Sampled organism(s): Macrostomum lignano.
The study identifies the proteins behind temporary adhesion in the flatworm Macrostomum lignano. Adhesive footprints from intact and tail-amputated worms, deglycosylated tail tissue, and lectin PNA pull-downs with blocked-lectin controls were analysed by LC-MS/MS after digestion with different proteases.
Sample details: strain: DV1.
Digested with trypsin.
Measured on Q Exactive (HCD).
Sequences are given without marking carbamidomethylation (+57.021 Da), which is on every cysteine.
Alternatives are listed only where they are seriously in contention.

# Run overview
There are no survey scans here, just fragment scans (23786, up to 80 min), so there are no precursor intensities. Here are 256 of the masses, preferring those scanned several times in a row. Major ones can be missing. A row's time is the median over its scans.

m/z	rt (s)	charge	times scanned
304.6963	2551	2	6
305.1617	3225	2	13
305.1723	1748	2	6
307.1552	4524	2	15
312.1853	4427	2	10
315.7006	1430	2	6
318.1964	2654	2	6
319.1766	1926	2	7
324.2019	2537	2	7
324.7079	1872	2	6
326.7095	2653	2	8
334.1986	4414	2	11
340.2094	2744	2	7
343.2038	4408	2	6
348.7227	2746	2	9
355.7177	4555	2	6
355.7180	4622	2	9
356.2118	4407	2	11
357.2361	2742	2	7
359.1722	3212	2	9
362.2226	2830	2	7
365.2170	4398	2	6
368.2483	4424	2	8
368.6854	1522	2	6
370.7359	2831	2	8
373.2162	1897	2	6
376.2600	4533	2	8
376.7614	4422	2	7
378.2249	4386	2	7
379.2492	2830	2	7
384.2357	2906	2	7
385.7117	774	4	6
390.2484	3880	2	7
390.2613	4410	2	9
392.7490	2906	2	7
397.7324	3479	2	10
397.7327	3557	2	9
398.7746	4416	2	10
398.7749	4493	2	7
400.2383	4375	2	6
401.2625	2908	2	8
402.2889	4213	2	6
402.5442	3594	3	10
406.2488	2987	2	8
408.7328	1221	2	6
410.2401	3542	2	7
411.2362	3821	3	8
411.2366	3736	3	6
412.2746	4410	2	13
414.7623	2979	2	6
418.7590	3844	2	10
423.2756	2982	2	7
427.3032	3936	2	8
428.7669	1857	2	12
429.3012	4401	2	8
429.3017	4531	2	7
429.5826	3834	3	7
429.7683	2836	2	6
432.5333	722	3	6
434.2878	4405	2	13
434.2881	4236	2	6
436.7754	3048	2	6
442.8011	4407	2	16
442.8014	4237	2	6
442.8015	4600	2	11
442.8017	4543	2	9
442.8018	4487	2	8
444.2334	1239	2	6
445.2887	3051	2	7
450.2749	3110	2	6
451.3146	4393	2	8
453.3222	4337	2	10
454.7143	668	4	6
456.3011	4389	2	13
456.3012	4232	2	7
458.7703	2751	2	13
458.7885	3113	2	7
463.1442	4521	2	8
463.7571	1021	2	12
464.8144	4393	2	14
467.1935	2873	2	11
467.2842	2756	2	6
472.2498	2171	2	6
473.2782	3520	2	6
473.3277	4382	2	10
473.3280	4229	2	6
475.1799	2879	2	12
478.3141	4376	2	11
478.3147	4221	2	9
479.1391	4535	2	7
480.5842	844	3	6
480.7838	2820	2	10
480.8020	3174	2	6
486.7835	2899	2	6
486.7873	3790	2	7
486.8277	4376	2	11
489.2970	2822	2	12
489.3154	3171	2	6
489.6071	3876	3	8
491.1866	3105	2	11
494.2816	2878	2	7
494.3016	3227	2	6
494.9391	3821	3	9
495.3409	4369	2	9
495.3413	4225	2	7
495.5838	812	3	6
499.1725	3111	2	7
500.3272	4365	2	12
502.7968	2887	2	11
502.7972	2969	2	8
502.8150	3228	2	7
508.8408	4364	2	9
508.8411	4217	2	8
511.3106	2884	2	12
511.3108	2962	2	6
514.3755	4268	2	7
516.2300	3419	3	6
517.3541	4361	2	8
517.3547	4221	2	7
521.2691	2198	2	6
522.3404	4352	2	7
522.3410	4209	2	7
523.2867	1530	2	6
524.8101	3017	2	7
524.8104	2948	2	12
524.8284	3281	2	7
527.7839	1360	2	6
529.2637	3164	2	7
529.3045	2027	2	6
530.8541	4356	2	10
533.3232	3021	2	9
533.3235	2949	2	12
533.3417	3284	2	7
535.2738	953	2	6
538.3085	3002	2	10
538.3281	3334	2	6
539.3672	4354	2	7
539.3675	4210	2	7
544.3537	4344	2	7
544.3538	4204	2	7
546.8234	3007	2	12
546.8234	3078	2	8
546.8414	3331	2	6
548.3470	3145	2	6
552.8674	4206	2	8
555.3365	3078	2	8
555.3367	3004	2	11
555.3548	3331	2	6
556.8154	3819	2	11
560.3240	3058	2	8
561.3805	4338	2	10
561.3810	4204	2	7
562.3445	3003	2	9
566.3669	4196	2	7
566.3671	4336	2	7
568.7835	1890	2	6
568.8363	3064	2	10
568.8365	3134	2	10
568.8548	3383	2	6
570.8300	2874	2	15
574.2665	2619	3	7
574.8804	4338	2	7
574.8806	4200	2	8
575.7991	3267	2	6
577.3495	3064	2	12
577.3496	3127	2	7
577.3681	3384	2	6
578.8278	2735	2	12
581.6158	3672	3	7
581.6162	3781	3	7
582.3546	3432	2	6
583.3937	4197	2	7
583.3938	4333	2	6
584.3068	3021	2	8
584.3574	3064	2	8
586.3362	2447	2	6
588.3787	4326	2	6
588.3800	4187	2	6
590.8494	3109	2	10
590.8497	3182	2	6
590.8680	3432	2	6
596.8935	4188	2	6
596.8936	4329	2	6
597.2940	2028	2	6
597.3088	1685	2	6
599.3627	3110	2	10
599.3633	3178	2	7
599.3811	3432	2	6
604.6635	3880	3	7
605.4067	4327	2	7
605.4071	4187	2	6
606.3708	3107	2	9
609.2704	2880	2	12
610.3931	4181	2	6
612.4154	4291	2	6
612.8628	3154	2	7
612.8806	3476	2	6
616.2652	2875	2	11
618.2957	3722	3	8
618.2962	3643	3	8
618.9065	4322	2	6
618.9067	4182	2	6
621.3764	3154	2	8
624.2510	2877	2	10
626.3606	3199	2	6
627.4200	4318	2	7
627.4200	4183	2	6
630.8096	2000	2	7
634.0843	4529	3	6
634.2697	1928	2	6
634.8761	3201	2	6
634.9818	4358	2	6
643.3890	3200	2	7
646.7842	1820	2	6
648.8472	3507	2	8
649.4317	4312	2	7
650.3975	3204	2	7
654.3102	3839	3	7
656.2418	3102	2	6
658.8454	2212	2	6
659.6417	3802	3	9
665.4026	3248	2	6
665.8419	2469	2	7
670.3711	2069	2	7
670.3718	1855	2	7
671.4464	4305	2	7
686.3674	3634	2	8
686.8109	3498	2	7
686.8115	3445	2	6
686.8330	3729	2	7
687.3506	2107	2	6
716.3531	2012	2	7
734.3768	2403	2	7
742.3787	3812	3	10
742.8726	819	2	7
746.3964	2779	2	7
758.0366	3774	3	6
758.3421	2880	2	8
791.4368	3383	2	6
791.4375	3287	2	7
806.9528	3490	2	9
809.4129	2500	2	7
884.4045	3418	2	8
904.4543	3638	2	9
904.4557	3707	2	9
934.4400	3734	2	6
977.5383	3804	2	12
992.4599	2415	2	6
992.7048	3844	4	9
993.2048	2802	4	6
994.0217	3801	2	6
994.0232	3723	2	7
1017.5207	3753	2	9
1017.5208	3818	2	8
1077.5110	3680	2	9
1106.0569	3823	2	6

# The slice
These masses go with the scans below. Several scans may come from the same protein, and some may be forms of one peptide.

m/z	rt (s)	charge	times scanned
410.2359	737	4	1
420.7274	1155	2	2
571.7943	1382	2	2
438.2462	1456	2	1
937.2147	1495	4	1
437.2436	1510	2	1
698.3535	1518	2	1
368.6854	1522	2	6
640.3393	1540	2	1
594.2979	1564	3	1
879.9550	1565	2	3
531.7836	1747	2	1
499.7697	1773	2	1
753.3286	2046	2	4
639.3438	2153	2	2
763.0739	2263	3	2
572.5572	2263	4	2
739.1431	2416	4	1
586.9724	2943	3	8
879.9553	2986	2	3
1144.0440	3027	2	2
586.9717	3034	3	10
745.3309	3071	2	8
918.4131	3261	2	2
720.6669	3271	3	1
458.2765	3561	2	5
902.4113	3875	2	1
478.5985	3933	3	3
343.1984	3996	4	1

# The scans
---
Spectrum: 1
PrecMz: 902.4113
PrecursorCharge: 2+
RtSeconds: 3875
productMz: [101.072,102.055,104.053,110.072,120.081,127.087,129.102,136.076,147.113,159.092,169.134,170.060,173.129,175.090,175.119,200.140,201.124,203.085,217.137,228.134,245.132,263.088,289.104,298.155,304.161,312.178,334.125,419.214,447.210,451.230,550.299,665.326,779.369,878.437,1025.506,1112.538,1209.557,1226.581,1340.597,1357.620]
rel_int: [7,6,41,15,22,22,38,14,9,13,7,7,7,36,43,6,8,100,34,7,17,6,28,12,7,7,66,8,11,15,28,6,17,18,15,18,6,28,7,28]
ID: AMMIMNSFVNDVFER
Reliability: 90%
Fragment matches: 203.085 [b2]; 334.125 [b3]; 175.119 [y1]; 104.053 [imm M]; 175.090 [a2]; 217.137 [internal-MI-28]; 550.299 [y4]; 1226.581 [y10]; 1357.620 [y11]; 120.081 [imm F]; 878.437 [y7]; 1112.538 [y9]; 245.132 [internal-MI]; 779.369 [y6]; 1025.506 [y8]; 451.230 [y3]; 447.210 [b4]; 419.214 [a4]; 1340.597 [y11-17]; 304.161 [y2]; 1209.557 [y10-17]; 102.055 [imm E]; 263.088 [internal-MM]; 665.326 [y5]

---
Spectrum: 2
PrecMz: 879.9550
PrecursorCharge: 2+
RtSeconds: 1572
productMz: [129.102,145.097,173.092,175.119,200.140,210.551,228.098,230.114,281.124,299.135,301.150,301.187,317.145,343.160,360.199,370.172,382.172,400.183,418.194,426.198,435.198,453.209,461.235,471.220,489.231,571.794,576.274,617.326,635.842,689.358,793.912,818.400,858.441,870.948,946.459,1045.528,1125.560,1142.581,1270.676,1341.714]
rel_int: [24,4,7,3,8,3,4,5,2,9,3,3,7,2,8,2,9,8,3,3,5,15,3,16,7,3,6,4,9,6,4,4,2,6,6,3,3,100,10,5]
ID: TAGSTAKPVQEISEAGGR
Reliability: 99%
Fragment matches: 1142.581 [y11]; 471.220 [b6-18]; 1270.676 [b13]; 299.135 [b4-18]; 635.842 [b13^2+]; 360.199 [y4]; 400.183 [b5-18]; 200.140 [internal-AK]; 173.092 [b2]; 489.231 [b6]; 317.145 [b4]; 689.358 [y7]; 946.459 [y9]; 576.274 [y6]; 870.948 [precursor-18^2+]; 230.114 [b3]; 1341.714 [y13]; 793.912 [y16^2+]; 617.326 [b7]; 145.097 [a2]; 818.400 [y8]; 418.194 [b5]; 1045.528 [y10]; 301.187 [internal-TAK]; 571.794 [y11^2+]; 1125.560 [y11-17]; 175.119 [y1]; 461.235 [a6]

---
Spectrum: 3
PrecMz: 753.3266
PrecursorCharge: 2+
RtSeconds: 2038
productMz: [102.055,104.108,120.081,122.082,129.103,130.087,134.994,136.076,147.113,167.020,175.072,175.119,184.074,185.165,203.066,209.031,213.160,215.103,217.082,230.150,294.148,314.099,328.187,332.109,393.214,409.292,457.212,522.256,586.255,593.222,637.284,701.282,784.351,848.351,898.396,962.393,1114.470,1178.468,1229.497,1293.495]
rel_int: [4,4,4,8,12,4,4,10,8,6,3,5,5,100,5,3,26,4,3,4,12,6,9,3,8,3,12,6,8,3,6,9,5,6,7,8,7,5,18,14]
ID: LVDSENFDEYM[Oxidation]K
Reliability: 99%
Fragment matches: 185.165 [a2]; 213.160 [b2]; 1229.497 [y10-64]; 1293.495 [y10]; 129.103 [y1-18]; 457.212 [y3]; 294.148 [y2]; 136.076 [imm Y]; 328.187 [b3]; 701.282 [y5]; 147.113 [y1]; 393.214 [y3-64]; 586.255 [y4]; 962.393 [y7]; 898.396 [y7-64]; 1114.470 [y9-64]; 314.099 [internal-DSE-18]; 848.351 [y6]; 522.256 [y4-64]; 637.284 [y5-64]; 1178.468 [y9]; 203.066 [internal-DS]; 784.351 [y6-64]; 102.055 [imm E]; 120.081 [imm F]; 130.087 [y1-17]; 215.103 [internal-VD]; 230.150 [y2-64]; 332.109 [internal-DSE]; 175.072 [internal-DS-28]; 217.082 [internal-SE]

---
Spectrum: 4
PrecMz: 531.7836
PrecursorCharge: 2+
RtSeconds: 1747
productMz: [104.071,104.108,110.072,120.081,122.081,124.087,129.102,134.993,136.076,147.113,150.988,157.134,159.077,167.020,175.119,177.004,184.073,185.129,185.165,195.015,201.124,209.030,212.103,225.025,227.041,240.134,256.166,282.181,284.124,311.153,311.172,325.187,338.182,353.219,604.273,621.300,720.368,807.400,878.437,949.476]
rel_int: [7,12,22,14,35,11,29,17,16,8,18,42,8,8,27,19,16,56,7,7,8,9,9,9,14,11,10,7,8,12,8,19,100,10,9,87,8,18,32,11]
ID: LAASVPADYR
Reliability: 99%
Fragment matches: 338.182 [y2]; 621.300 [y5]; 185.129 [b2]; 157.134 [a2]; 878.437 [y8]; 175.119 [y1]; 325.187 [b4-18]; 807.400 [y7]; 136.076 [imm Y]; 311.153 [y5^2+]; 949.476 [y9]; 256.166 [b3]; 604.273 [y5-17]; 720.368 [y6]; 159.077 [internal-AS]; 284.124 [internal-PAD]

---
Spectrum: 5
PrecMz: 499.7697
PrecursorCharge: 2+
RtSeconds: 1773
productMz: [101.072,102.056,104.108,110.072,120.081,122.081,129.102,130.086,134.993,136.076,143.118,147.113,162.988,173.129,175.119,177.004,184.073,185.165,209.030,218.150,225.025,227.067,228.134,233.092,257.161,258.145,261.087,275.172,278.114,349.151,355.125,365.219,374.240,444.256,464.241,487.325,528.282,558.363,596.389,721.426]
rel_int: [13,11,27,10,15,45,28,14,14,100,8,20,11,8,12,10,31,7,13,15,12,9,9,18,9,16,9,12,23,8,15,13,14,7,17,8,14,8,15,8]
ID: YNYAIVQK
Reliability: 99%
Fragment matches: 136.076 [imm Y]; 129.102 [y1-18]; 278.114 [b2]; 147.113 [y1]; 258.145 [y2-17]; 130.086 [y1-17]; 374.240 [y3]; 101.072 [imm Q]; 275.172 [y2]; 257.161 [y2-18]; 261.087 [b2-17]; 558.363 [y5]; 349.151 [internal-NYA]; 721.426 [y6]; 487.325 [y4]

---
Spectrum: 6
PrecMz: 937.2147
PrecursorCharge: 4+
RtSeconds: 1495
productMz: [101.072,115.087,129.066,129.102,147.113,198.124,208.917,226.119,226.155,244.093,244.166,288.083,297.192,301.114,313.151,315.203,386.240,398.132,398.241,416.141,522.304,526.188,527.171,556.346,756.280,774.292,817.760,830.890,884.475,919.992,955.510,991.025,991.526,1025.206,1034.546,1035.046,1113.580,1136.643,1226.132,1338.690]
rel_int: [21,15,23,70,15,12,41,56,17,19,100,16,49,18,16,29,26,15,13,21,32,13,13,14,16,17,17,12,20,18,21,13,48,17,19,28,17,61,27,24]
ID: GAGDDQETPAKPQPQSASAAASTNNSKPQQQVAVAAPK
Reliability: 99%
Fragment matches: 244.166 [y2]; 129.102 [y1-18]; 1136.643 [y11]; 226.119 [internal-PQ]; 297.192 [y3-18]; 991.526 [y30^3+]; 522.304 [internal-PAKPQ]; 315.203 [y3]; 1035.046 [y21^2+ isotope]; 1226.132 [y25^2+]; 386.240 [y4]; 1338.690 [y27^2+]; 129.066 [b2]; 101.072 [a2]; 416.141 [b5]; 955.510 [y19^2+]; 884.475 [y17^2+]; 1034.546 [y21^2+]; 244.093 [internal-DQ]; 919.992 [y18^2+]; 301.114 [b4]; 226.155 [y2-18]; 1025.206 [y31^3+]; 774.292 [b8]; 1113.580 [y23^2+]; 817.760 [y25^3+]; 288.083 [internal-GDD]; 756.280 [b8-18]; 313.151 [internal-PQS]; 398.132 [b5-18]; 147.113 [y1]; 556.346 [y6]; 991.025 [y20^2+]; 527.171 [b6-17]; 526.188 [b6-18]; 398.241 [internal-TPAK]; 830.890 [b17-18^2+]; 198.124 [internal-PQ-28]

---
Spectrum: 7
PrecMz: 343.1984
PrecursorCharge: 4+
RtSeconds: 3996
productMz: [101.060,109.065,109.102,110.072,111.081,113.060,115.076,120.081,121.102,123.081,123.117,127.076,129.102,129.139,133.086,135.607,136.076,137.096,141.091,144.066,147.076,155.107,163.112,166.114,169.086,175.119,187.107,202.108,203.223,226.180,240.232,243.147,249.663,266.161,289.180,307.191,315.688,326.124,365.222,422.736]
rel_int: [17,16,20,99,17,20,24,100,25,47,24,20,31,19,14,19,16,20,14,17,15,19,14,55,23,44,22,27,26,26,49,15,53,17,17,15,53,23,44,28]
ID: HKLFDVALDRR
Reliability: 99%
Fragment matches: 120.081 [imm F]; 110.072 [imm H]; 166.114 [y2^2+]; 315.688 [y5^2+]; 365.222 [y6^2+]; 175.119 [y1]; 422.736 [y7^2+]; 266.161 [b2]

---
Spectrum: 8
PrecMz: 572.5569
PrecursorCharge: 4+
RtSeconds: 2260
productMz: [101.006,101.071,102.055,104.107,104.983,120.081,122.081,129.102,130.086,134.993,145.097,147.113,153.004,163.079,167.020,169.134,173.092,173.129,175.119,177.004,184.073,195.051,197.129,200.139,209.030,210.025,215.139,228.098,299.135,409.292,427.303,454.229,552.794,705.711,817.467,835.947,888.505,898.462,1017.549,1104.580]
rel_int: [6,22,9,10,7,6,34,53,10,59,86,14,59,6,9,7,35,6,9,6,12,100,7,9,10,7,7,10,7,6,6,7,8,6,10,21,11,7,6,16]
Compared with scan 2, this peptide measures about 528.30 Da heavier. Recurring here: that scan's b2. Shifted by that mass, divided by the ion's charge: that scan's y4 to 888.505 (y8 here), y6 to 1104.580 (y10 here), y11^2+ to 835.947 (y15^2+ here).
ID: TAGSTAKPVQEISEAGGRWTIK
Reliability: 90%
Fragment matches: 145.097 [a2]; 129.102 [y1-18]; 173.092 [b2]; 101.071 [imm Q]; 835.947 [y15^2+]; 1104.580 [y10]; 147.113 [y1]; 888.505 [y8]; 817.467 [y7]; 130.086 [y1-17]; 102.055 [imm E]; 552.794 [y10^2+]; 299.135 [b4-18]; 454.229 [internal-PVQE]; 1017.549 [y9]; 705.711 [y20^3+]

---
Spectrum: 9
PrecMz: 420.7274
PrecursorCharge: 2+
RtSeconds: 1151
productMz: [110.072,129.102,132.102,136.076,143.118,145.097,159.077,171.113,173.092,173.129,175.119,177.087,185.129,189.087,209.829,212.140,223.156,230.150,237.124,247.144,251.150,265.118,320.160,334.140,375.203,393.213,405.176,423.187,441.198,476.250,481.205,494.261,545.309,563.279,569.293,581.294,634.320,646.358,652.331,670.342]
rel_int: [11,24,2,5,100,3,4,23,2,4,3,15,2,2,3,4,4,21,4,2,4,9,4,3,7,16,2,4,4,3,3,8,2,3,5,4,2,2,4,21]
ID: AVTKYTSA
Reliability: 98%
Fragment matches: 143.118 [a2]; 171.113 [b2]; 670.342 [y6]; 230.150 [internal-TK]; 393.213 [internal-TKY]; 177.087 [y2]; 265.118 [internal-YT]; 494.261 [internal-TKYT]; 375.203 [internal-TKY-18]; 136.076 [imm Y]; 569.293 [y5]; 441.198 [y4]; 159.077 [y2-18]; 212.140 [internal-TK-18]; 237.124 [internal-YT-28]; 652.331 [y6-18]; 423.187 [y4-18]; 189.087 [internal-TS]; 545.309 [b5-18]; 646.358 [b6-18]

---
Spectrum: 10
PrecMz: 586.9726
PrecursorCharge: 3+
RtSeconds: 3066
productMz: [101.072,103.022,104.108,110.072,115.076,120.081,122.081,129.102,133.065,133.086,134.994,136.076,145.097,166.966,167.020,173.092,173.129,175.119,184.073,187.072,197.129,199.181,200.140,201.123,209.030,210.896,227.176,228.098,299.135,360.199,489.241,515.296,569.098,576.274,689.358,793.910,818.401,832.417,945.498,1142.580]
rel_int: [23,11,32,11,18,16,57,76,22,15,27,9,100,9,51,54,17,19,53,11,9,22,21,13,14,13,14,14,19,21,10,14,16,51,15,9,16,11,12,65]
Same neutral mass as scan 2, at another charge, but 25 min later. The peaks in common include that scan's b2, y1, y4, y6, y7, y8, y11 and y16^2+.
ID: TAGSTAKPVQEISEAGGR
Reliability: 90%
Fragment matches: 145.097 [a2]; 1142.580 [y11]; 173.092 [b2]; 576.274 [y6]; 101.072 [imm Q]; 360.199 [y4]; 175.119 [y1]; 299.135 [b4-18]; 818.401 [y8]; 689.358 [y7]; 489.241 [y5]; 793.910 [y16^2+]

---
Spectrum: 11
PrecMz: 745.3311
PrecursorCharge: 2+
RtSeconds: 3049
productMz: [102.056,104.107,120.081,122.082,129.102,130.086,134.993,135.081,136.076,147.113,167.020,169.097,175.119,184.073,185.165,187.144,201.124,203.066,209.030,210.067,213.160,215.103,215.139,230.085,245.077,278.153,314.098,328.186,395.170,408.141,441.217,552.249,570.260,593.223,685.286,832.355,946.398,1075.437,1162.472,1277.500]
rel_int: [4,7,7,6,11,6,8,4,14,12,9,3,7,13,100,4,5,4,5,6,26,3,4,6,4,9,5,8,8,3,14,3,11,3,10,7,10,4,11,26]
Relative to scan 3, the neutral mass is about 15.99 Da lighter. Recurring here: that scan's b2, b3 and y1. Shifted by that mass: scan 3's y2 to 278.153, y3 to 441.217, y4 to 570.260, y5 to 685.286, y6 to 832.355.
ID: LVDSENFDEYMK
Reliability: 99%
Fragment matches: 185.165 [a2]; 213.160 [b2]; 1277.500 [y10]; 441.217 [y3]; 136.076 [imm Y]; 147.113 [y1]; 129.102 [y1-18]; 570.260 [y4]; 1162.472 [y9]; 946.398 [y7]; 685.286 [y5]; 278.153 [y2]; 328.186 [b3]; 120.081 [imm F]; 832.355 [y6]; 130.086 [y1-17]; 203.066 [internal-DS]; 1075.437 [y8]; 245.077 [internal-DE]; 102.056 [imm E]; 215.103 [internal-VD]; 408.141 [internal-DEY]; 552.249 [y4-18]

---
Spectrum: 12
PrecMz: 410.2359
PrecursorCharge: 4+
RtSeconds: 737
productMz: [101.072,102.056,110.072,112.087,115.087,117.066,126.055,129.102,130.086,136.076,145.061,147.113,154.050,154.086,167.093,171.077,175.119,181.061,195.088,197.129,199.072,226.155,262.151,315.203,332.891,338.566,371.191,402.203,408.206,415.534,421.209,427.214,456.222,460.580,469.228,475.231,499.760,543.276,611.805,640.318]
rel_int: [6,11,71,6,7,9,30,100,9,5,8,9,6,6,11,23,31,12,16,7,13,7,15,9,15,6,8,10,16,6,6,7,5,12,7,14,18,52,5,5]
ID: unknown

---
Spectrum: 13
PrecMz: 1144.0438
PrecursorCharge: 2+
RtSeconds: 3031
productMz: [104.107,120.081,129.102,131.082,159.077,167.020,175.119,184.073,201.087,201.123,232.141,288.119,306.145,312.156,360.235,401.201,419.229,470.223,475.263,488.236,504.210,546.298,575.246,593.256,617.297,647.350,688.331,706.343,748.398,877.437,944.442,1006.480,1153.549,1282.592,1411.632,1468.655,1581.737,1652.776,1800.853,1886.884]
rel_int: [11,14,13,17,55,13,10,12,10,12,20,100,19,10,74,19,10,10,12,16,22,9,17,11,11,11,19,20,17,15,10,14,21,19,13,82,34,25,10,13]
ID: SAEISFALGEEFEETTADGRK
Reliability: 99%
Fragment matches: 288.119 [b3]; 1468.655 [y13]; 360.235 [y3]; 159.077 [b2]; 1581.737 [y14]; 1652.776 [y15]; 1153.549 [y10]; 706.343 [b7]; 1282.592 [y11]; 306.145 [internal-SFA]; 401.201 [b4]; 688.331 [b7-18]; 748.398 [y7]; 131.082 [a2]; 488.236 [b5]; 877.437 [y8]; 1006.480 [y9]; 120.081 [imm F]; 1411.632 [y12]; 1886.884 [y17]; 129.102 [y1-18]; 201.123 [internal-IS]; 475.263 [y4]; 617.297 [b6-18]; 647.350 [y6]; 419.229 [internal-ISFA]; 470.223 [b5-18]; 201.087 [internal-AE]; 546.298 [y5]

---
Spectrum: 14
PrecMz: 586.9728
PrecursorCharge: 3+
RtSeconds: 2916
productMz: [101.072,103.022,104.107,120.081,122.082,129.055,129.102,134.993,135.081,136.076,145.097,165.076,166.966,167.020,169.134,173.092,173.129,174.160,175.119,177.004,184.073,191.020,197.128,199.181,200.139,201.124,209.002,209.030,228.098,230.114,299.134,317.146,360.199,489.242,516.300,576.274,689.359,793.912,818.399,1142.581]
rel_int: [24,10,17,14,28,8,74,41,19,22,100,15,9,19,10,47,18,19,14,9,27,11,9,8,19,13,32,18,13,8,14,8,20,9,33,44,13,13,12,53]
The same precursor as scan 10, but 3 min earlier. The peaks in common include that scan's y1, y4, y5, y6, y7, y8, y11 and y16^2+.
ID: TAGSTAKPVQEISEAGGR
Reliability: 99%
Fragment matches: 145.097 [a2]; 1142.581 [y11]; 173.092 [b2]; 576.274 [y6]; 101.072 [imm Q]; 360.199 [y4]; 175.119 [y1]; 299.134 [b4-18]; 689.359 [y7]; 793.912 [y16^2+]; 818.399 [y8]; 489.242 [y5]; 230.114 [b3]; 317.146 [b4]

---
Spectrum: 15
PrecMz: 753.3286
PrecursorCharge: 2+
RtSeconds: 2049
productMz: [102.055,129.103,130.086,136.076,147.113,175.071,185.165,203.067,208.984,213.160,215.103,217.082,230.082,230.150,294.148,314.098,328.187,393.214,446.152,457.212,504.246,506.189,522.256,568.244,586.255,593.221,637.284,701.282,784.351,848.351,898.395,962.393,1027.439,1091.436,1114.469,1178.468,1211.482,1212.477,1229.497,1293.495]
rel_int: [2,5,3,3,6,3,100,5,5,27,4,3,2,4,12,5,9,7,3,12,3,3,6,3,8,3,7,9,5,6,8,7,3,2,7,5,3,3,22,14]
The same precursor as scan 3 and at about the same time. Shared peaks include scan 3's y2, y3, y4, y5, y6, y7, y9 and y10.
ID: LVDSENFDEYM[Oxidation]K
Reliability: 99%
Fragment matches: 185.165 [a2]; 213.160 [b2]; 1229.497 [y10-64]; 1293.495 [y10]; 294.148 [y2]; 457.212 [y3]; 328.187 [b3]; 701.282 [y5]; 898.395 [y7-64]; 586.255 [y4]; 962.393 [y7]; 1114.469 [y9-64]; 393.214 [y3-64]; 637.284 [y5-64]; 147.113 [y1]; 848.351 [y6]; 522.256 [y4-64]; 129.103 [y1-18]; 784.351 [y6-64]; 1178.468 [y9]; 203.067 [internal-DS]; 230.150 [y2-64]; 215.103 [internal-VD]; 136.076 [imm Y]; 1027.439 [y8-64]; 130.086 [y1-17]; 175.071 [internal-DS-28]; 568.244 [y4-18]; 506.189 [internal-ENFD]; 446.152 [internal-DSEN]; 217.082 [internal-SE]; 1091.436 [y8]; 102.055 [imm E]

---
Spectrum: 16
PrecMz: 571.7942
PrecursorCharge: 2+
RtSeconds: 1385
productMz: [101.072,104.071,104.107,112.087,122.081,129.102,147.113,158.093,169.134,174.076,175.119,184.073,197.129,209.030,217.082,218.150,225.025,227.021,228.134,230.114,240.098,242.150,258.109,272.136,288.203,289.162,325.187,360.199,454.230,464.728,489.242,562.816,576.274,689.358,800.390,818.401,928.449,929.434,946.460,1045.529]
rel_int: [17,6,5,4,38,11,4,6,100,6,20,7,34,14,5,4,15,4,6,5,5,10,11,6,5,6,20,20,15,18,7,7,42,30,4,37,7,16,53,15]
Relative to scan 2, the neutral mass is about 616.32 Da lighter. Shared peaks include that scan's y1, y4, y6, y7, y8, y9 and y10.
ID: PVQEISEAGGR
Reliability: 99%
Fragment matches: 169.134 [a2]; 946.460 [y9]; 576.274 [y6]; 818.401 [y8]; 197.129 [b2]; 689.358 [y7]; 360.199 [y4]; 175.119 [y1]; 325.187 [b3]; 464.728 [y9-18^2+]; 101.072 [imm Q]; 929.434 [y9-17]; 1045.529 [y10]; 454.230 [b4]; 258.109 [internal-QE]; 489.242 [y5]; 928.449 [y9-18]; 272.136 [y3-17]; 289.162 [y3]; 158.093 [y1-17]; 228.134 [internal-VQ]; 217.082 [internal-SE]; 240.098 [internal-QE-18]; 230.114 [internal-QE-28]; 112.087 [imm R-17]; 800.390 [y8-18]

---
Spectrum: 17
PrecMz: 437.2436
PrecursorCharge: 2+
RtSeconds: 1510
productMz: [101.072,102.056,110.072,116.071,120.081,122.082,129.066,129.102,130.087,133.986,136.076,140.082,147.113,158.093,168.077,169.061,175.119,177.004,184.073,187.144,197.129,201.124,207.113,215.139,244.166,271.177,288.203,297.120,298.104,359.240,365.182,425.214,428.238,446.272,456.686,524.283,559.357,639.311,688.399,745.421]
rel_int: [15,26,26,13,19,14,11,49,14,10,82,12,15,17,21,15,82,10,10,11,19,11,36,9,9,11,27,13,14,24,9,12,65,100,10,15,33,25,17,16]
ID: QGEISAIR
Reliability: 99%
Fragment matches: 446.272 [y4]; 175.119 [y1]; 428.238 [precursor-18^2+]; 559.357 [y5]; 288.203 [y2]; 102.056 [imm E]; 359.240 [y3]; 168.077 [b2-18]; 158.093 [a2]; 688.399 [y6]; 745.421 [y7]; 101.072 [a1]; 169.061 [b2-17]; 298.104 [b3-17]; 297.120 [b3-18]; 201.124 [internal-IS]; 271.177 [y2-17]

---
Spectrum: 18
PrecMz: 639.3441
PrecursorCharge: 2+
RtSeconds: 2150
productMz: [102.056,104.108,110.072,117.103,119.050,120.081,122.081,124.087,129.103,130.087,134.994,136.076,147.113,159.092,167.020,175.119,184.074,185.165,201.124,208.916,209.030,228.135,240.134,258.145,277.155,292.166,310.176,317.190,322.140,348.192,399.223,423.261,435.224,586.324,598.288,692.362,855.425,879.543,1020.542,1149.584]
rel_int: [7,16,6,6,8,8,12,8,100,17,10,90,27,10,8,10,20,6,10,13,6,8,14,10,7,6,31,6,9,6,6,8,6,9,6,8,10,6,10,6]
ID: KESYAIYIYK
Reliability: 99%
Fragment matches: 129.103 [y1-18]; 136.076 [imm Y]; 310.176 [y2]; 147.113 [y1]; 130.087 [y1-17]; 240.134 [b2-18]; 1020.542 [y8]; 258.145 [b2]; 855.425 [b7]; 586.324 [y4]; 322.140 [internal-SYA]; 692.362 [b6]; 423.261 [y3]; 102.056 [imm E]; 277.155 [internal-IY]; 435.224 [internal-SYAI]; 1149.584 [y9]; 348.192 [internal-YAI]; 292.166 [y2-18]

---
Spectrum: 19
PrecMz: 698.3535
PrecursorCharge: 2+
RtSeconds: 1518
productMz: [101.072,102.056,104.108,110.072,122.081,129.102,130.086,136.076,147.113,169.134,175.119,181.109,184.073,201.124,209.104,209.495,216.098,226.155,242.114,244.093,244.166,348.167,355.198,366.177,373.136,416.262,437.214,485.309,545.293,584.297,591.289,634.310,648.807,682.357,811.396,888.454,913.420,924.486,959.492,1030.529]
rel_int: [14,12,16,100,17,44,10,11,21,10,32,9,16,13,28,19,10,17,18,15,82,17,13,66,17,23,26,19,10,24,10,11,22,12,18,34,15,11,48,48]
ID: DLHAAGQTADQIR
Reliability: 99%
Fragment matches: 110.072 [imm H]; 366.177 [b3]; 959.492 [y9]; 1030.529 [y10]; 888.454 [y8]; 175.119 [y1]; 209.104 [internal-HA]; 437.214 [b4]; 584.297 [y11^2+]; 416.262 [y3]; 348.167 [b3-18]; 244.093 [internal-DQ]; 101.072 [imm Q]; 201.124 [a2]; 216.098 [internal-DQ-28]; 181.109 [internal-HA-28]

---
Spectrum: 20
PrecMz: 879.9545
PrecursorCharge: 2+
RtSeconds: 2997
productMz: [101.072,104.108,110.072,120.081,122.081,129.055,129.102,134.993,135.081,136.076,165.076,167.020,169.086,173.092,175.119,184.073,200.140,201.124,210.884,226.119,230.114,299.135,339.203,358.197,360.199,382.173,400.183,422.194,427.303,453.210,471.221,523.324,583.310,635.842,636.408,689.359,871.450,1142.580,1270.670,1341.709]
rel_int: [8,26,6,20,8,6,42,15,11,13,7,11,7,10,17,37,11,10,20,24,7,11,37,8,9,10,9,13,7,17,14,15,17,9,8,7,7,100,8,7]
The same precursor as scan 2, but 24 min later. The peaks in common include scan 2's b3, b13, b13^2+, y1, y4, y7, y11 and y13.
ID: TAGSTAKPVQEISEAGGR
Reliability: 90%
Fragment matches: 1142.580 [y11]; 175.119 [y1]; 583.310 [b12-18^2+]; 471.221 [b6-18]; 299.135 [b4-18]; 173.092 [b2]; 360.199 [y4]; 400.183 [b5-18]; 635.842 [b13^2+]; 101.072 [imm Q]; 1270.670 [b13]; 230.114 [b3]; 689.359 [y7]; 1341.709 [y13]

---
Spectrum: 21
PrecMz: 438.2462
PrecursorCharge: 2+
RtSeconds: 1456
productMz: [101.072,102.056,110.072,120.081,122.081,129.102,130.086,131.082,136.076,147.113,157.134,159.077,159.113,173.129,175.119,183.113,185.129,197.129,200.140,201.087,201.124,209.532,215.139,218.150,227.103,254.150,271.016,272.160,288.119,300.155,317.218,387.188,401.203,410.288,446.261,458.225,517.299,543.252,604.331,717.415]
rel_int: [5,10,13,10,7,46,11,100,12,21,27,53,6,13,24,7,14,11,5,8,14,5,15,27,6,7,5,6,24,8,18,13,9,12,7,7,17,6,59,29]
ID: SAIEEKAK
Reliability: 75%
Fragment matches: 131.082 [a2]; 604.331 [y5]; 159.077 [b2]; 129.102 [y1-18]; 717.415 [y6]; 157.134 [internal-AI-28]; 218.150 [y2]; 147.113 [y1]; 185.129 [internal-AI]; 201.124 [y2-17]; 387.188 [internal-EEK]; 130.086 [y1-17]; 102.056 [imm E]; 401.203 [b4]; 254.150 [b3-18]; 458.225 [internal-EEKA]; 272.160 [b3]; 200.140 [y2-18]

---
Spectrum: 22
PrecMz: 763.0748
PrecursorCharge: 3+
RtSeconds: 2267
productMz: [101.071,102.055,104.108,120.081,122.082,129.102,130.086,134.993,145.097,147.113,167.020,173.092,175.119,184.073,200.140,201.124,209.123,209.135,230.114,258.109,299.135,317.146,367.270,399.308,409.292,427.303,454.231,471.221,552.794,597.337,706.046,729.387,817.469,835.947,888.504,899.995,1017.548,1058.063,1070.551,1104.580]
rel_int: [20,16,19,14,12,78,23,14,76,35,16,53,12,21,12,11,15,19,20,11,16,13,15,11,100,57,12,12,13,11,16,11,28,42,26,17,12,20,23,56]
Same neutral mass as scan 8, in a different charge state and at about the same time. The peaks in common include scan 8's b2, y1, y7, y8, y9, y10, y10^2+ and y15^2+.
ID: TAGSTAKPVQEISEAGGRWTIK
Reliability: 99%
Fragment matches: 129.102 [y1-18]; 145.097 [a2]; 1104.580 [y10]; 173.092 [b2]; 835.947 [y15^2+]; 147.113 [y1]; 817.469 [y7]; 888.504 [y8]; 1070.551 [b11]; 130.086 [y1-17]; 101.071 [imm Q]; 1058.063 [y20^2+]; 230.114 [b3]; 899.995 [y16^2+]; 299.135 [b4-18]; 102.055 [imm E]; 317.146 [b4]; 552.794 [y10^2+]; 1017.548 [y9]; 200.140 [internal-AK]; 454.231 [internal-PVQE]; 471.221 [b6-18]; 258.109 [internal-QE]; 201.124 [internal-IS]; 729.387 [y21^3+]

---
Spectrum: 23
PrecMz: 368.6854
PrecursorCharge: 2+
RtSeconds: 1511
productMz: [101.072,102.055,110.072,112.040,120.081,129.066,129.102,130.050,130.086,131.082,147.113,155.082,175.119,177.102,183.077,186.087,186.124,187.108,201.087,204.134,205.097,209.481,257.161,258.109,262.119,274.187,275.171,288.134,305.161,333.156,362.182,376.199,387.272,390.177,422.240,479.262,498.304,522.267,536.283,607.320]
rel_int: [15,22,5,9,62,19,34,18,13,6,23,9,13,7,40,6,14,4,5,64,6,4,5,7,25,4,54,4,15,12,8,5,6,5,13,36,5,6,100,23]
ID: [Acetyl]-SAGGFAGK
Reliability: 99%
Fragment matches: 536.283 [y6]; 204.134 [y2]; 120.081 [imm F]; 275.171 [y3]; 183.077 [b2-18]; 479.262 [y5]; 129.102 [y1-18]; 262.119 [internal-GGF]; 147.113 [y1]; 607.320 [y7]; 102.055 [a1]; 129.066 [internal-AG]; 130.050 [b1]; 101.072 [internal-AG-28]; 186.124 [y2-18]; 422.240 [y4]; 130.086 [y1-17]; 333.156 [internal-AGGF]; 258.109 [b3]; 177.102 [internal-GF-28]; 205.097 [internal-GF]; 186.087 [internal-AGG]; 201.087 [b2]; 257.161 [y3-18]; 187.108 [y2-17]

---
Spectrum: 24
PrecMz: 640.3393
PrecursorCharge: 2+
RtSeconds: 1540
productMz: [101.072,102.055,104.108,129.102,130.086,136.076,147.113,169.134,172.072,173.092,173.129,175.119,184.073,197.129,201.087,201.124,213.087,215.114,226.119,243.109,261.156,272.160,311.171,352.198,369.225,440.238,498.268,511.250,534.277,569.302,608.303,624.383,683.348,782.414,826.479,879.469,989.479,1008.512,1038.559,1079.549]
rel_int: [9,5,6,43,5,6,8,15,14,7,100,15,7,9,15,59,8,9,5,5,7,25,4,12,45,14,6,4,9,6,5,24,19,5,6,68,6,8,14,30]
ID: TVAEPVNAEPPR
Reliability: 99%
Fragment matches: 173.129 [a2]; 879.469 [y8]; 201.124 [b2]; 369.225 [y3]; 1079.549 [y10]; 272.160 [b3]; 683.348 [y6]; 169.134 [internal-PV-28]; 175.119 [y1]; 201.087 [internal-AE]; 440.238 [y8^2+]; 352.198 [y3-17]; 197.129 [internal-PV]; 173.092 [internal-AE-28]; 569.302 [y5]; 498.268 [y4]; 608.303 [internal-PVNAEP]; 102.055 [imm E]; 311.171 [internal-PVN]; 511.250 [internal-PVNAE]

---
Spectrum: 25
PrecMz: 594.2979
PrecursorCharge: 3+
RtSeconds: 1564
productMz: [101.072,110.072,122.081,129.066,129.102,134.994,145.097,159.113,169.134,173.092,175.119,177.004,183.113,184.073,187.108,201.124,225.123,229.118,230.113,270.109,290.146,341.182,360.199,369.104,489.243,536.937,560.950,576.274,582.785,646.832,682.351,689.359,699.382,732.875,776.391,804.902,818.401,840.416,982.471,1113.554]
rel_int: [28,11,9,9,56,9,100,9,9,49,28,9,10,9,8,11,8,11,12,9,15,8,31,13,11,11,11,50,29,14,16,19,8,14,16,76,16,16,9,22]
Compared with scan 14, this peptide measures about 21.98 Da heavier. Shared peaks include scan 14's b2, b3, y1, y4, y5, y6 and y7. Moved by the same mass, divided by the ion's charge: that scan's y16^2+ to 804.902.
ID: TAGSTAKPVQEISEAGGR, carrying a sodium ion in place of a proton (+21.982 Da) at an undetermined site
Reliability: 90%
Fragment matches: 145.097 [a2]; 804.902 [y16^2+]; 576.274 [y6]; 173.092 [b2]; 360.199 [y4]; 582.785 [y11^2+]; 101.072 [imm Q]; 175.119 [y1]; 689.359 [y7]; 682.351 [y13^2+]; 776.391 [y15^2+]; 840.416 [y17^2+]; 732.875 [y14^2+]; 646.832 [b13^2+]; 230.113 [b3]; 201.124 [internal-IS]; 489.243 [y5]; 536.937 [y16^3+]; 183.113 [internal-IS-18]; 129.066 [internal-AG]

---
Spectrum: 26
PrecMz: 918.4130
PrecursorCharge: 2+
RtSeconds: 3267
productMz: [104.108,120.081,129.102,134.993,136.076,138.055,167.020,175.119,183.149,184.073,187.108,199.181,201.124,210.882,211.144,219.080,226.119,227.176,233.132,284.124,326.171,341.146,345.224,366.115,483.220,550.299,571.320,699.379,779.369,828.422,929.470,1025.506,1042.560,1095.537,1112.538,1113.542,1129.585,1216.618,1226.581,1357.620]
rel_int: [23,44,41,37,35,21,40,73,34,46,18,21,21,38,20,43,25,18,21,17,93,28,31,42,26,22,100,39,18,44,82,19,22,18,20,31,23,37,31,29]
Relative to scan 1, this peptide measures about 32.00 Da heavier. The peaks in common include scan 1's y1, y4, y6, y8, y9, y10 and y11.
ID: AM[Oxidation]M[Oxidation]IMNSFVNDVFER
Reliability: 98%
Fragment matches: 175.119 [y1]; 120.081 [imm F]; 219.080 [b2]; 366.115 [b3]; 1226.581 [y10]; 1357.620 [y11]; 550.299 [y4]; 1112.538 [y9]; 1025.506 [y8]; 779.369 [y6]
Probable co-eluting peptide: LLSSETPQDAAPIDVSSLTEQPEGIR, 3+, precursor 918.47. Ions: 227.176 [b2]; 345.224 [y3]; 571.320 [y5]; 699.379 [y6]; 828.422 [y7]; 929.470 [y8]; 1042.560 [y9]; 1113.542 [b11]; 1129.585 [y10]; 1216.618 [y11]

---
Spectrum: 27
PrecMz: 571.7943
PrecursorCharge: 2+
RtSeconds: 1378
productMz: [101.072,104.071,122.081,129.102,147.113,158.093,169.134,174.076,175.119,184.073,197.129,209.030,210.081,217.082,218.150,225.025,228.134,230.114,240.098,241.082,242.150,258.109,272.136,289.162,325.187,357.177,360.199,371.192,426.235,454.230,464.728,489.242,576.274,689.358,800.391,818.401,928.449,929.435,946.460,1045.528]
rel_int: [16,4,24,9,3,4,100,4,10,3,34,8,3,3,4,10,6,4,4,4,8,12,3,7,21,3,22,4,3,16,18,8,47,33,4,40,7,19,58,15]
The same precursor as scan 16 and at about the same time. Recurring here: that scan's y3, y4, y5, y6, y7, y8, y9 and y10.
ID: PVQEISEAGGR
Reliability: 99%
Fragment matches: 169.134 [a2]; 946.460 [y9]; 576.274 [y6]; 818.401 [y8]; 197.129 [b2]; 689.358 [y7]; 360.199 [y4]; 325.187 [b3]; 929.435 [y9-17]; 464.728 [y9-18^2+]; 454.230 [b4]; 101.072 [imm Q]; 1045.528 [y10]; 258.109 [internal-QE]; 175.119 [y1]; 489.242 [y5]; 928.449 [y9-18]; 289.162 [y3]; 228.134 [internal-VQ]; 800.391 [y8-18]; 240.098 [internal-QE-18]; 158.093 [y1-17]; 230.114 [internal-QE-28]; 371.192 [internal-QEI]; 217.082 [internal-SE]; 357.177 [internal-VQE]; 426.235 [a4]; 272.136 [y3-17]

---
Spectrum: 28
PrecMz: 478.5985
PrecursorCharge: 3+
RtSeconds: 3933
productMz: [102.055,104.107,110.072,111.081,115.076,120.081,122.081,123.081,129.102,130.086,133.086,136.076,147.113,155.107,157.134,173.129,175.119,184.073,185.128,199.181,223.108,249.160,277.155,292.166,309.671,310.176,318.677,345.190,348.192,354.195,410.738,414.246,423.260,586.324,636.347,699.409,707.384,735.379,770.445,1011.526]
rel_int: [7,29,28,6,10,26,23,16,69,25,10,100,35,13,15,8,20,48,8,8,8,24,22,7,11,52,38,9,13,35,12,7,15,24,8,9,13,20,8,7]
Compared with scan 18, the neutral mass is about 156.10 Da heavier. The peaks in common include scan 18's y1, y2, y3 and y4. Shifted by that mass: that scan's b2 to 414.246 (b3 here), b7 to 1011.526 (b8 here).
ID: RKESYAIYIYK
Reliability: 99%
Fragment matches: 136.076 [imm Y]; 129.102 [y1-18]; 310.176 [y2]; 147.113 [y1]; 130.086 [y1-17]; 586.324 [y4]; 735.379 [b6]; 423.260 [y3]; 707.384 [a6]; 348.192 [internal-YAI]; 699.409 [y5]; 770.445 [y6]; 414.246 [b3]; 102.055 [imm E]; 1011.526 [b8]; 292.166 [y2-18]

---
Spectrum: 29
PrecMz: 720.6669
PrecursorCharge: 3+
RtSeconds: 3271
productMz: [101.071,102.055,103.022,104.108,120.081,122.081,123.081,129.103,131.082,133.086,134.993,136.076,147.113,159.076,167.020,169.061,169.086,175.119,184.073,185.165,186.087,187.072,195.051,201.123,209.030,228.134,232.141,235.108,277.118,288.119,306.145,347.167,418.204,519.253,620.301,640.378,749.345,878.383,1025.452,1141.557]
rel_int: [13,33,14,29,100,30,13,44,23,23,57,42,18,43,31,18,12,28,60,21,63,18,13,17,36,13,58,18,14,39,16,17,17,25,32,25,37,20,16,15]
ID: SAEISFALGEEFEETTADGR picked at isotope +1
Reliability: 99%
Fragment matches: 120.081 [imm F]; 232.141 [y2]; 159.076 [b2]; 288.119 [b3]; 749.345 [y7]; 102.055 [imm E]; 620.301 [y6]; 175.119 [y1]; 519.253 [y5]; 131.082 [a2]; 878.383 [y8]; 347.167 [y3]; 418.204 [y4]; 306.145 [internal-SFA]; 1025.452 [y9]

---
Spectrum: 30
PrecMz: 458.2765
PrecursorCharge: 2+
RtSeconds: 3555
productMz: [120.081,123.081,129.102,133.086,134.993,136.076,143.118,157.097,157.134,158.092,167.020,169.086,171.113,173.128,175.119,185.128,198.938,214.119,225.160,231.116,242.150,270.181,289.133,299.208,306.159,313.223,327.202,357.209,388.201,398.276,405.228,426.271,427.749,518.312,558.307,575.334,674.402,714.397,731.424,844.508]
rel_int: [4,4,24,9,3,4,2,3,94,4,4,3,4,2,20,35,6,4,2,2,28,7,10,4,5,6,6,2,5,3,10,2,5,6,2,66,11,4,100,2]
ID: ALGVGLVMR
Reliability: 99%
Fragment matches: 731.424 [y7]; 157.134 [a2]; 575.334 [y5]; 185.128 [b2]; 242.150 [b3]; 129.102 [internal-GV-28]; 175.119 [y1]; 674.402 [y6]; 289.133 [y2-17]; 405.228 [y3]; 270.181 [internal-LGV]; 518.312 [y4]; 327.202 [internal-LGVG]; 306.159 [y2]; 388.201 [y3-17]; 171.113 [internal-LG]; 714.397 [y7-17]; 214.119 [internal-GVG]; 158.092 [y1-17]; 157.097 [internal-GV]; 143.118 [internal-LG-28]; 558.307 [y5-17]; 844.508 [y8]; 231.116 [internal-VM]

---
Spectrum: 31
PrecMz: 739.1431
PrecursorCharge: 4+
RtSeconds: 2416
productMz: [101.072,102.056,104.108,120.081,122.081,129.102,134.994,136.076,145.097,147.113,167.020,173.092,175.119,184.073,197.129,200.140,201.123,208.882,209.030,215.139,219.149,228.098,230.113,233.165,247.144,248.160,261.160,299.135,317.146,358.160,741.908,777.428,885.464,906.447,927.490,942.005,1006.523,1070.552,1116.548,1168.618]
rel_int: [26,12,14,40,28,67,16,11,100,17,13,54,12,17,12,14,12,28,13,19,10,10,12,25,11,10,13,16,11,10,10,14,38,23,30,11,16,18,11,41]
ID: TAGSTAKPVQEISEAGGRWTIKTTSTFK picked at isotope +1
Reliability: 90%
Fragment matches: 145.097 [a2]; 129.102 [y1-18]; 173.092 [b2]; 1168.618 [y21^2+]; 120.081 [imm F]; 885.464 [y16^2+]; 927.490 [y26^3+]; 101.072 [imm Q]; 215.139 [internal-TI]; 1070.552 [b11]; 147.113 [y1]; 299.135 [b4-18]; 1006.523 [y18^2+]; 777.428 [y14^2+]; 200.140 [internal-AK]; 201.123 [internal-IS]; 197.129 [internal-PV]; 230.113 [b3]; 102.056 [imm E]; 317.146 [b4]; 942.005 [y17^2+]; 741.908 [y13^2+]

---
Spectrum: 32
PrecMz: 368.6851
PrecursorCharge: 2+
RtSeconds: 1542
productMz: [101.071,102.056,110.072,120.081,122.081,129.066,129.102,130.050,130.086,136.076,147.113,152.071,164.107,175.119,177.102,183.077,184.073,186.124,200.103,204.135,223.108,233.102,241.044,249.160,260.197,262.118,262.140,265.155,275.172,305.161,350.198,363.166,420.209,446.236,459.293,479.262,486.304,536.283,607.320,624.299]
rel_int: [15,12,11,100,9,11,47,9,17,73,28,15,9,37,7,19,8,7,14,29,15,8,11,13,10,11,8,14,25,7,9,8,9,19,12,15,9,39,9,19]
Same precursor as scan 23. Shared peaks include that scan's b1, y1, y2, y3, y5, y6 and y7.
ID: [Acetyl]-SAGGFAGK
Reliability: 99%
Fragment matches: 120.081 [imm F]; 129.102 [y1-18]; 536.283 [y6]; 204.135 [y2]; 147.113 [y1]; 275.172 [y3]; 183.077 [b2-18]; 130.086 [y1-17]; 479.262 [y5]; 101.071 [internal-AG-28]; 102.056 [a1]; 262.118 [internal-GGF]; 129.066 [internal-AG]; 130.050 [b1]; 607.320 [y7]; 186.124 [y2-18]

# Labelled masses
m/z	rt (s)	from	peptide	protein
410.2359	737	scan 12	unlabelled	-
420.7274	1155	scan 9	AVTKYTSA	Histone H2B (A0A1I8IDS8)
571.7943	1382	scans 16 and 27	PVQEISEAGGR	FABP domain-containing protein (A0A1I8IW94)
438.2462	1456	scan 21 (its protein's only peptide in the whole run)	SAIEEKAK (uncertain)	Uncharacterized protein (A0A267DSS6), if the peptide is right (rests on one peptide)
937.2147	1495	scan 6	GAGDDQETPAKPQPQSASAAASTNNSKPQQQVAVAAPK	Uncharacterized protein (A0A267H5P0)
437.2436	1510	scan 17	QGEISAIR	Uncharacterized protein (A0A267EJ58)
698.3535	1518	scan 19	DLHAAGQTADQIR	Bleomycin hydrolase (A0A1I8G844)
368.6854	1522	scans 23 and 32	[Acetyl]-SAGGFAGK	FABP domain-containing protein (A0A1I8IW94)
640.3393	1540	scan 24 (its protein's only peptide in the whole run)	TVAEPVNAEPPR	Eukaryotic translation initiation factor 4H (A0A1I8I2N6) (rests on one peptide)
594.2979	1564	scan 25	TAGSTAKPVQEISEAGGR and a sodium ion in place of a proton (+21.982 Da), position not fixed by the fragments	FABP domain-containing protein (A0A1I8IW94)
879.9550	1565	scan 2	TAGSTAKPVQEISEAGGR	FABP domain-containing protein (A0A1I8IW94)
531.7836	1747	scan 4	LAASVPADYR	BTB domain-containing protein (A0A267F938)
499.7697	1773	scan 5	YNYAIVQK	Uncharacterized protein (A0A267EJ58)
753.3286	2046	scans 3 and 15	LVDSENFDEYM[Oxidation]K	FABP domain-containing protein (A0A1I8IW94)
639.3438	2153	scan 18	KESYAIYIYK	Histone H2B (A0A1I8IDS8)
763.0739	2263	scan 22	TAGSTAKPVQEISEAGGRWTIK	FABP domain-containing protein (A0A1I8IW94)
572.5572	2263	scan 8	TAGSTAKPVQEISEAGGRWTIK	FABP domain-containing protein (A0A1I8IW94)
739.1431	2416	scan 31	TAGSTAKPVQEISEAGGRWTIKTTSTFK picked at isotope +1	FABP domain-containing protein (A0A1I8IW94)
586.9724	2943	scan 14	TAGSTAKPVQEISEAGGR	FABP domain-containing protein (A0A1I8IW94)
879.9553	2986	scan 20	TAGSTAKPVQEISEAGGR	FABP domain-containing protein (A0A1I8IW94)
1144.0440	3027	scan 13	SAEISFALGEEFEETTADGRK	FABP domain-containing protein (A0A1I8IW94)
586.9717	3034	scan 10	TAGSTAKPVQEISEAGGR	FABP domain-containing protein (A0A1I8IW94)
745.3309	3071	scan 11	LVDSENFDEYMK	FABP domain-containing protein (A0A1I8IW94)
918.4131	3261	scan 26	AM[Oxidation]M[Oxidation]IMNSFVNDVFER	Histone H2B (A0A1I8IDS8)
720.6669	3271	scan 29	SAEISFALGEEFEETTADGR picked at isotope +1	FABP domain-containing protein (A0A1I8IW94)
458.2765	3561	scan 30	ALGVGLVMR	FABP domain-containing protein (A0A1I8IW94)
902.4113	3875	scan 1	AMMIMNSFVNDVFER	Histone H2B (A0A1I8IDS8)
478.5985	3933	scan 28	RKESYAIYIYK	Histone H2B (A0A1I8IDS8)
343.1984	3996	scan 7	HKLFDVALDRR	Bleomycin hydrolase (A0A1I8G844)

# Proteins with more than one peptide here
- Scans 1, 9, 18, 26 and 28: 4 peptides of Histone H2B (A0A1I8IDS8). These scans cover residues 248-258, 273-287 and 332-339 of its 565 residues.
- Scans 2, 3, 8, 10, 11, 13, 14, 15, 16, 20, 22, 23, 25, 27, 29, 30, 31 and 32: 9 peptides of FABP domain-containing protein (A0A1I8IW94). These scans cover residues 191-198 and 201-270 of its 790 residues.
- Scans 5 and 17: 2 peptides of Uncharacterized protein (BOX15_Mlig030465g1, A0A267EJ58). These scans cover residues 5-12 and 83-90 of its 281 residues.
- Scans 7 and 19: 2 peptides of Bleomycin hydrolase (A0A1I8G844). These scans cover residues 52-62 and 213-225 of its 489 residues.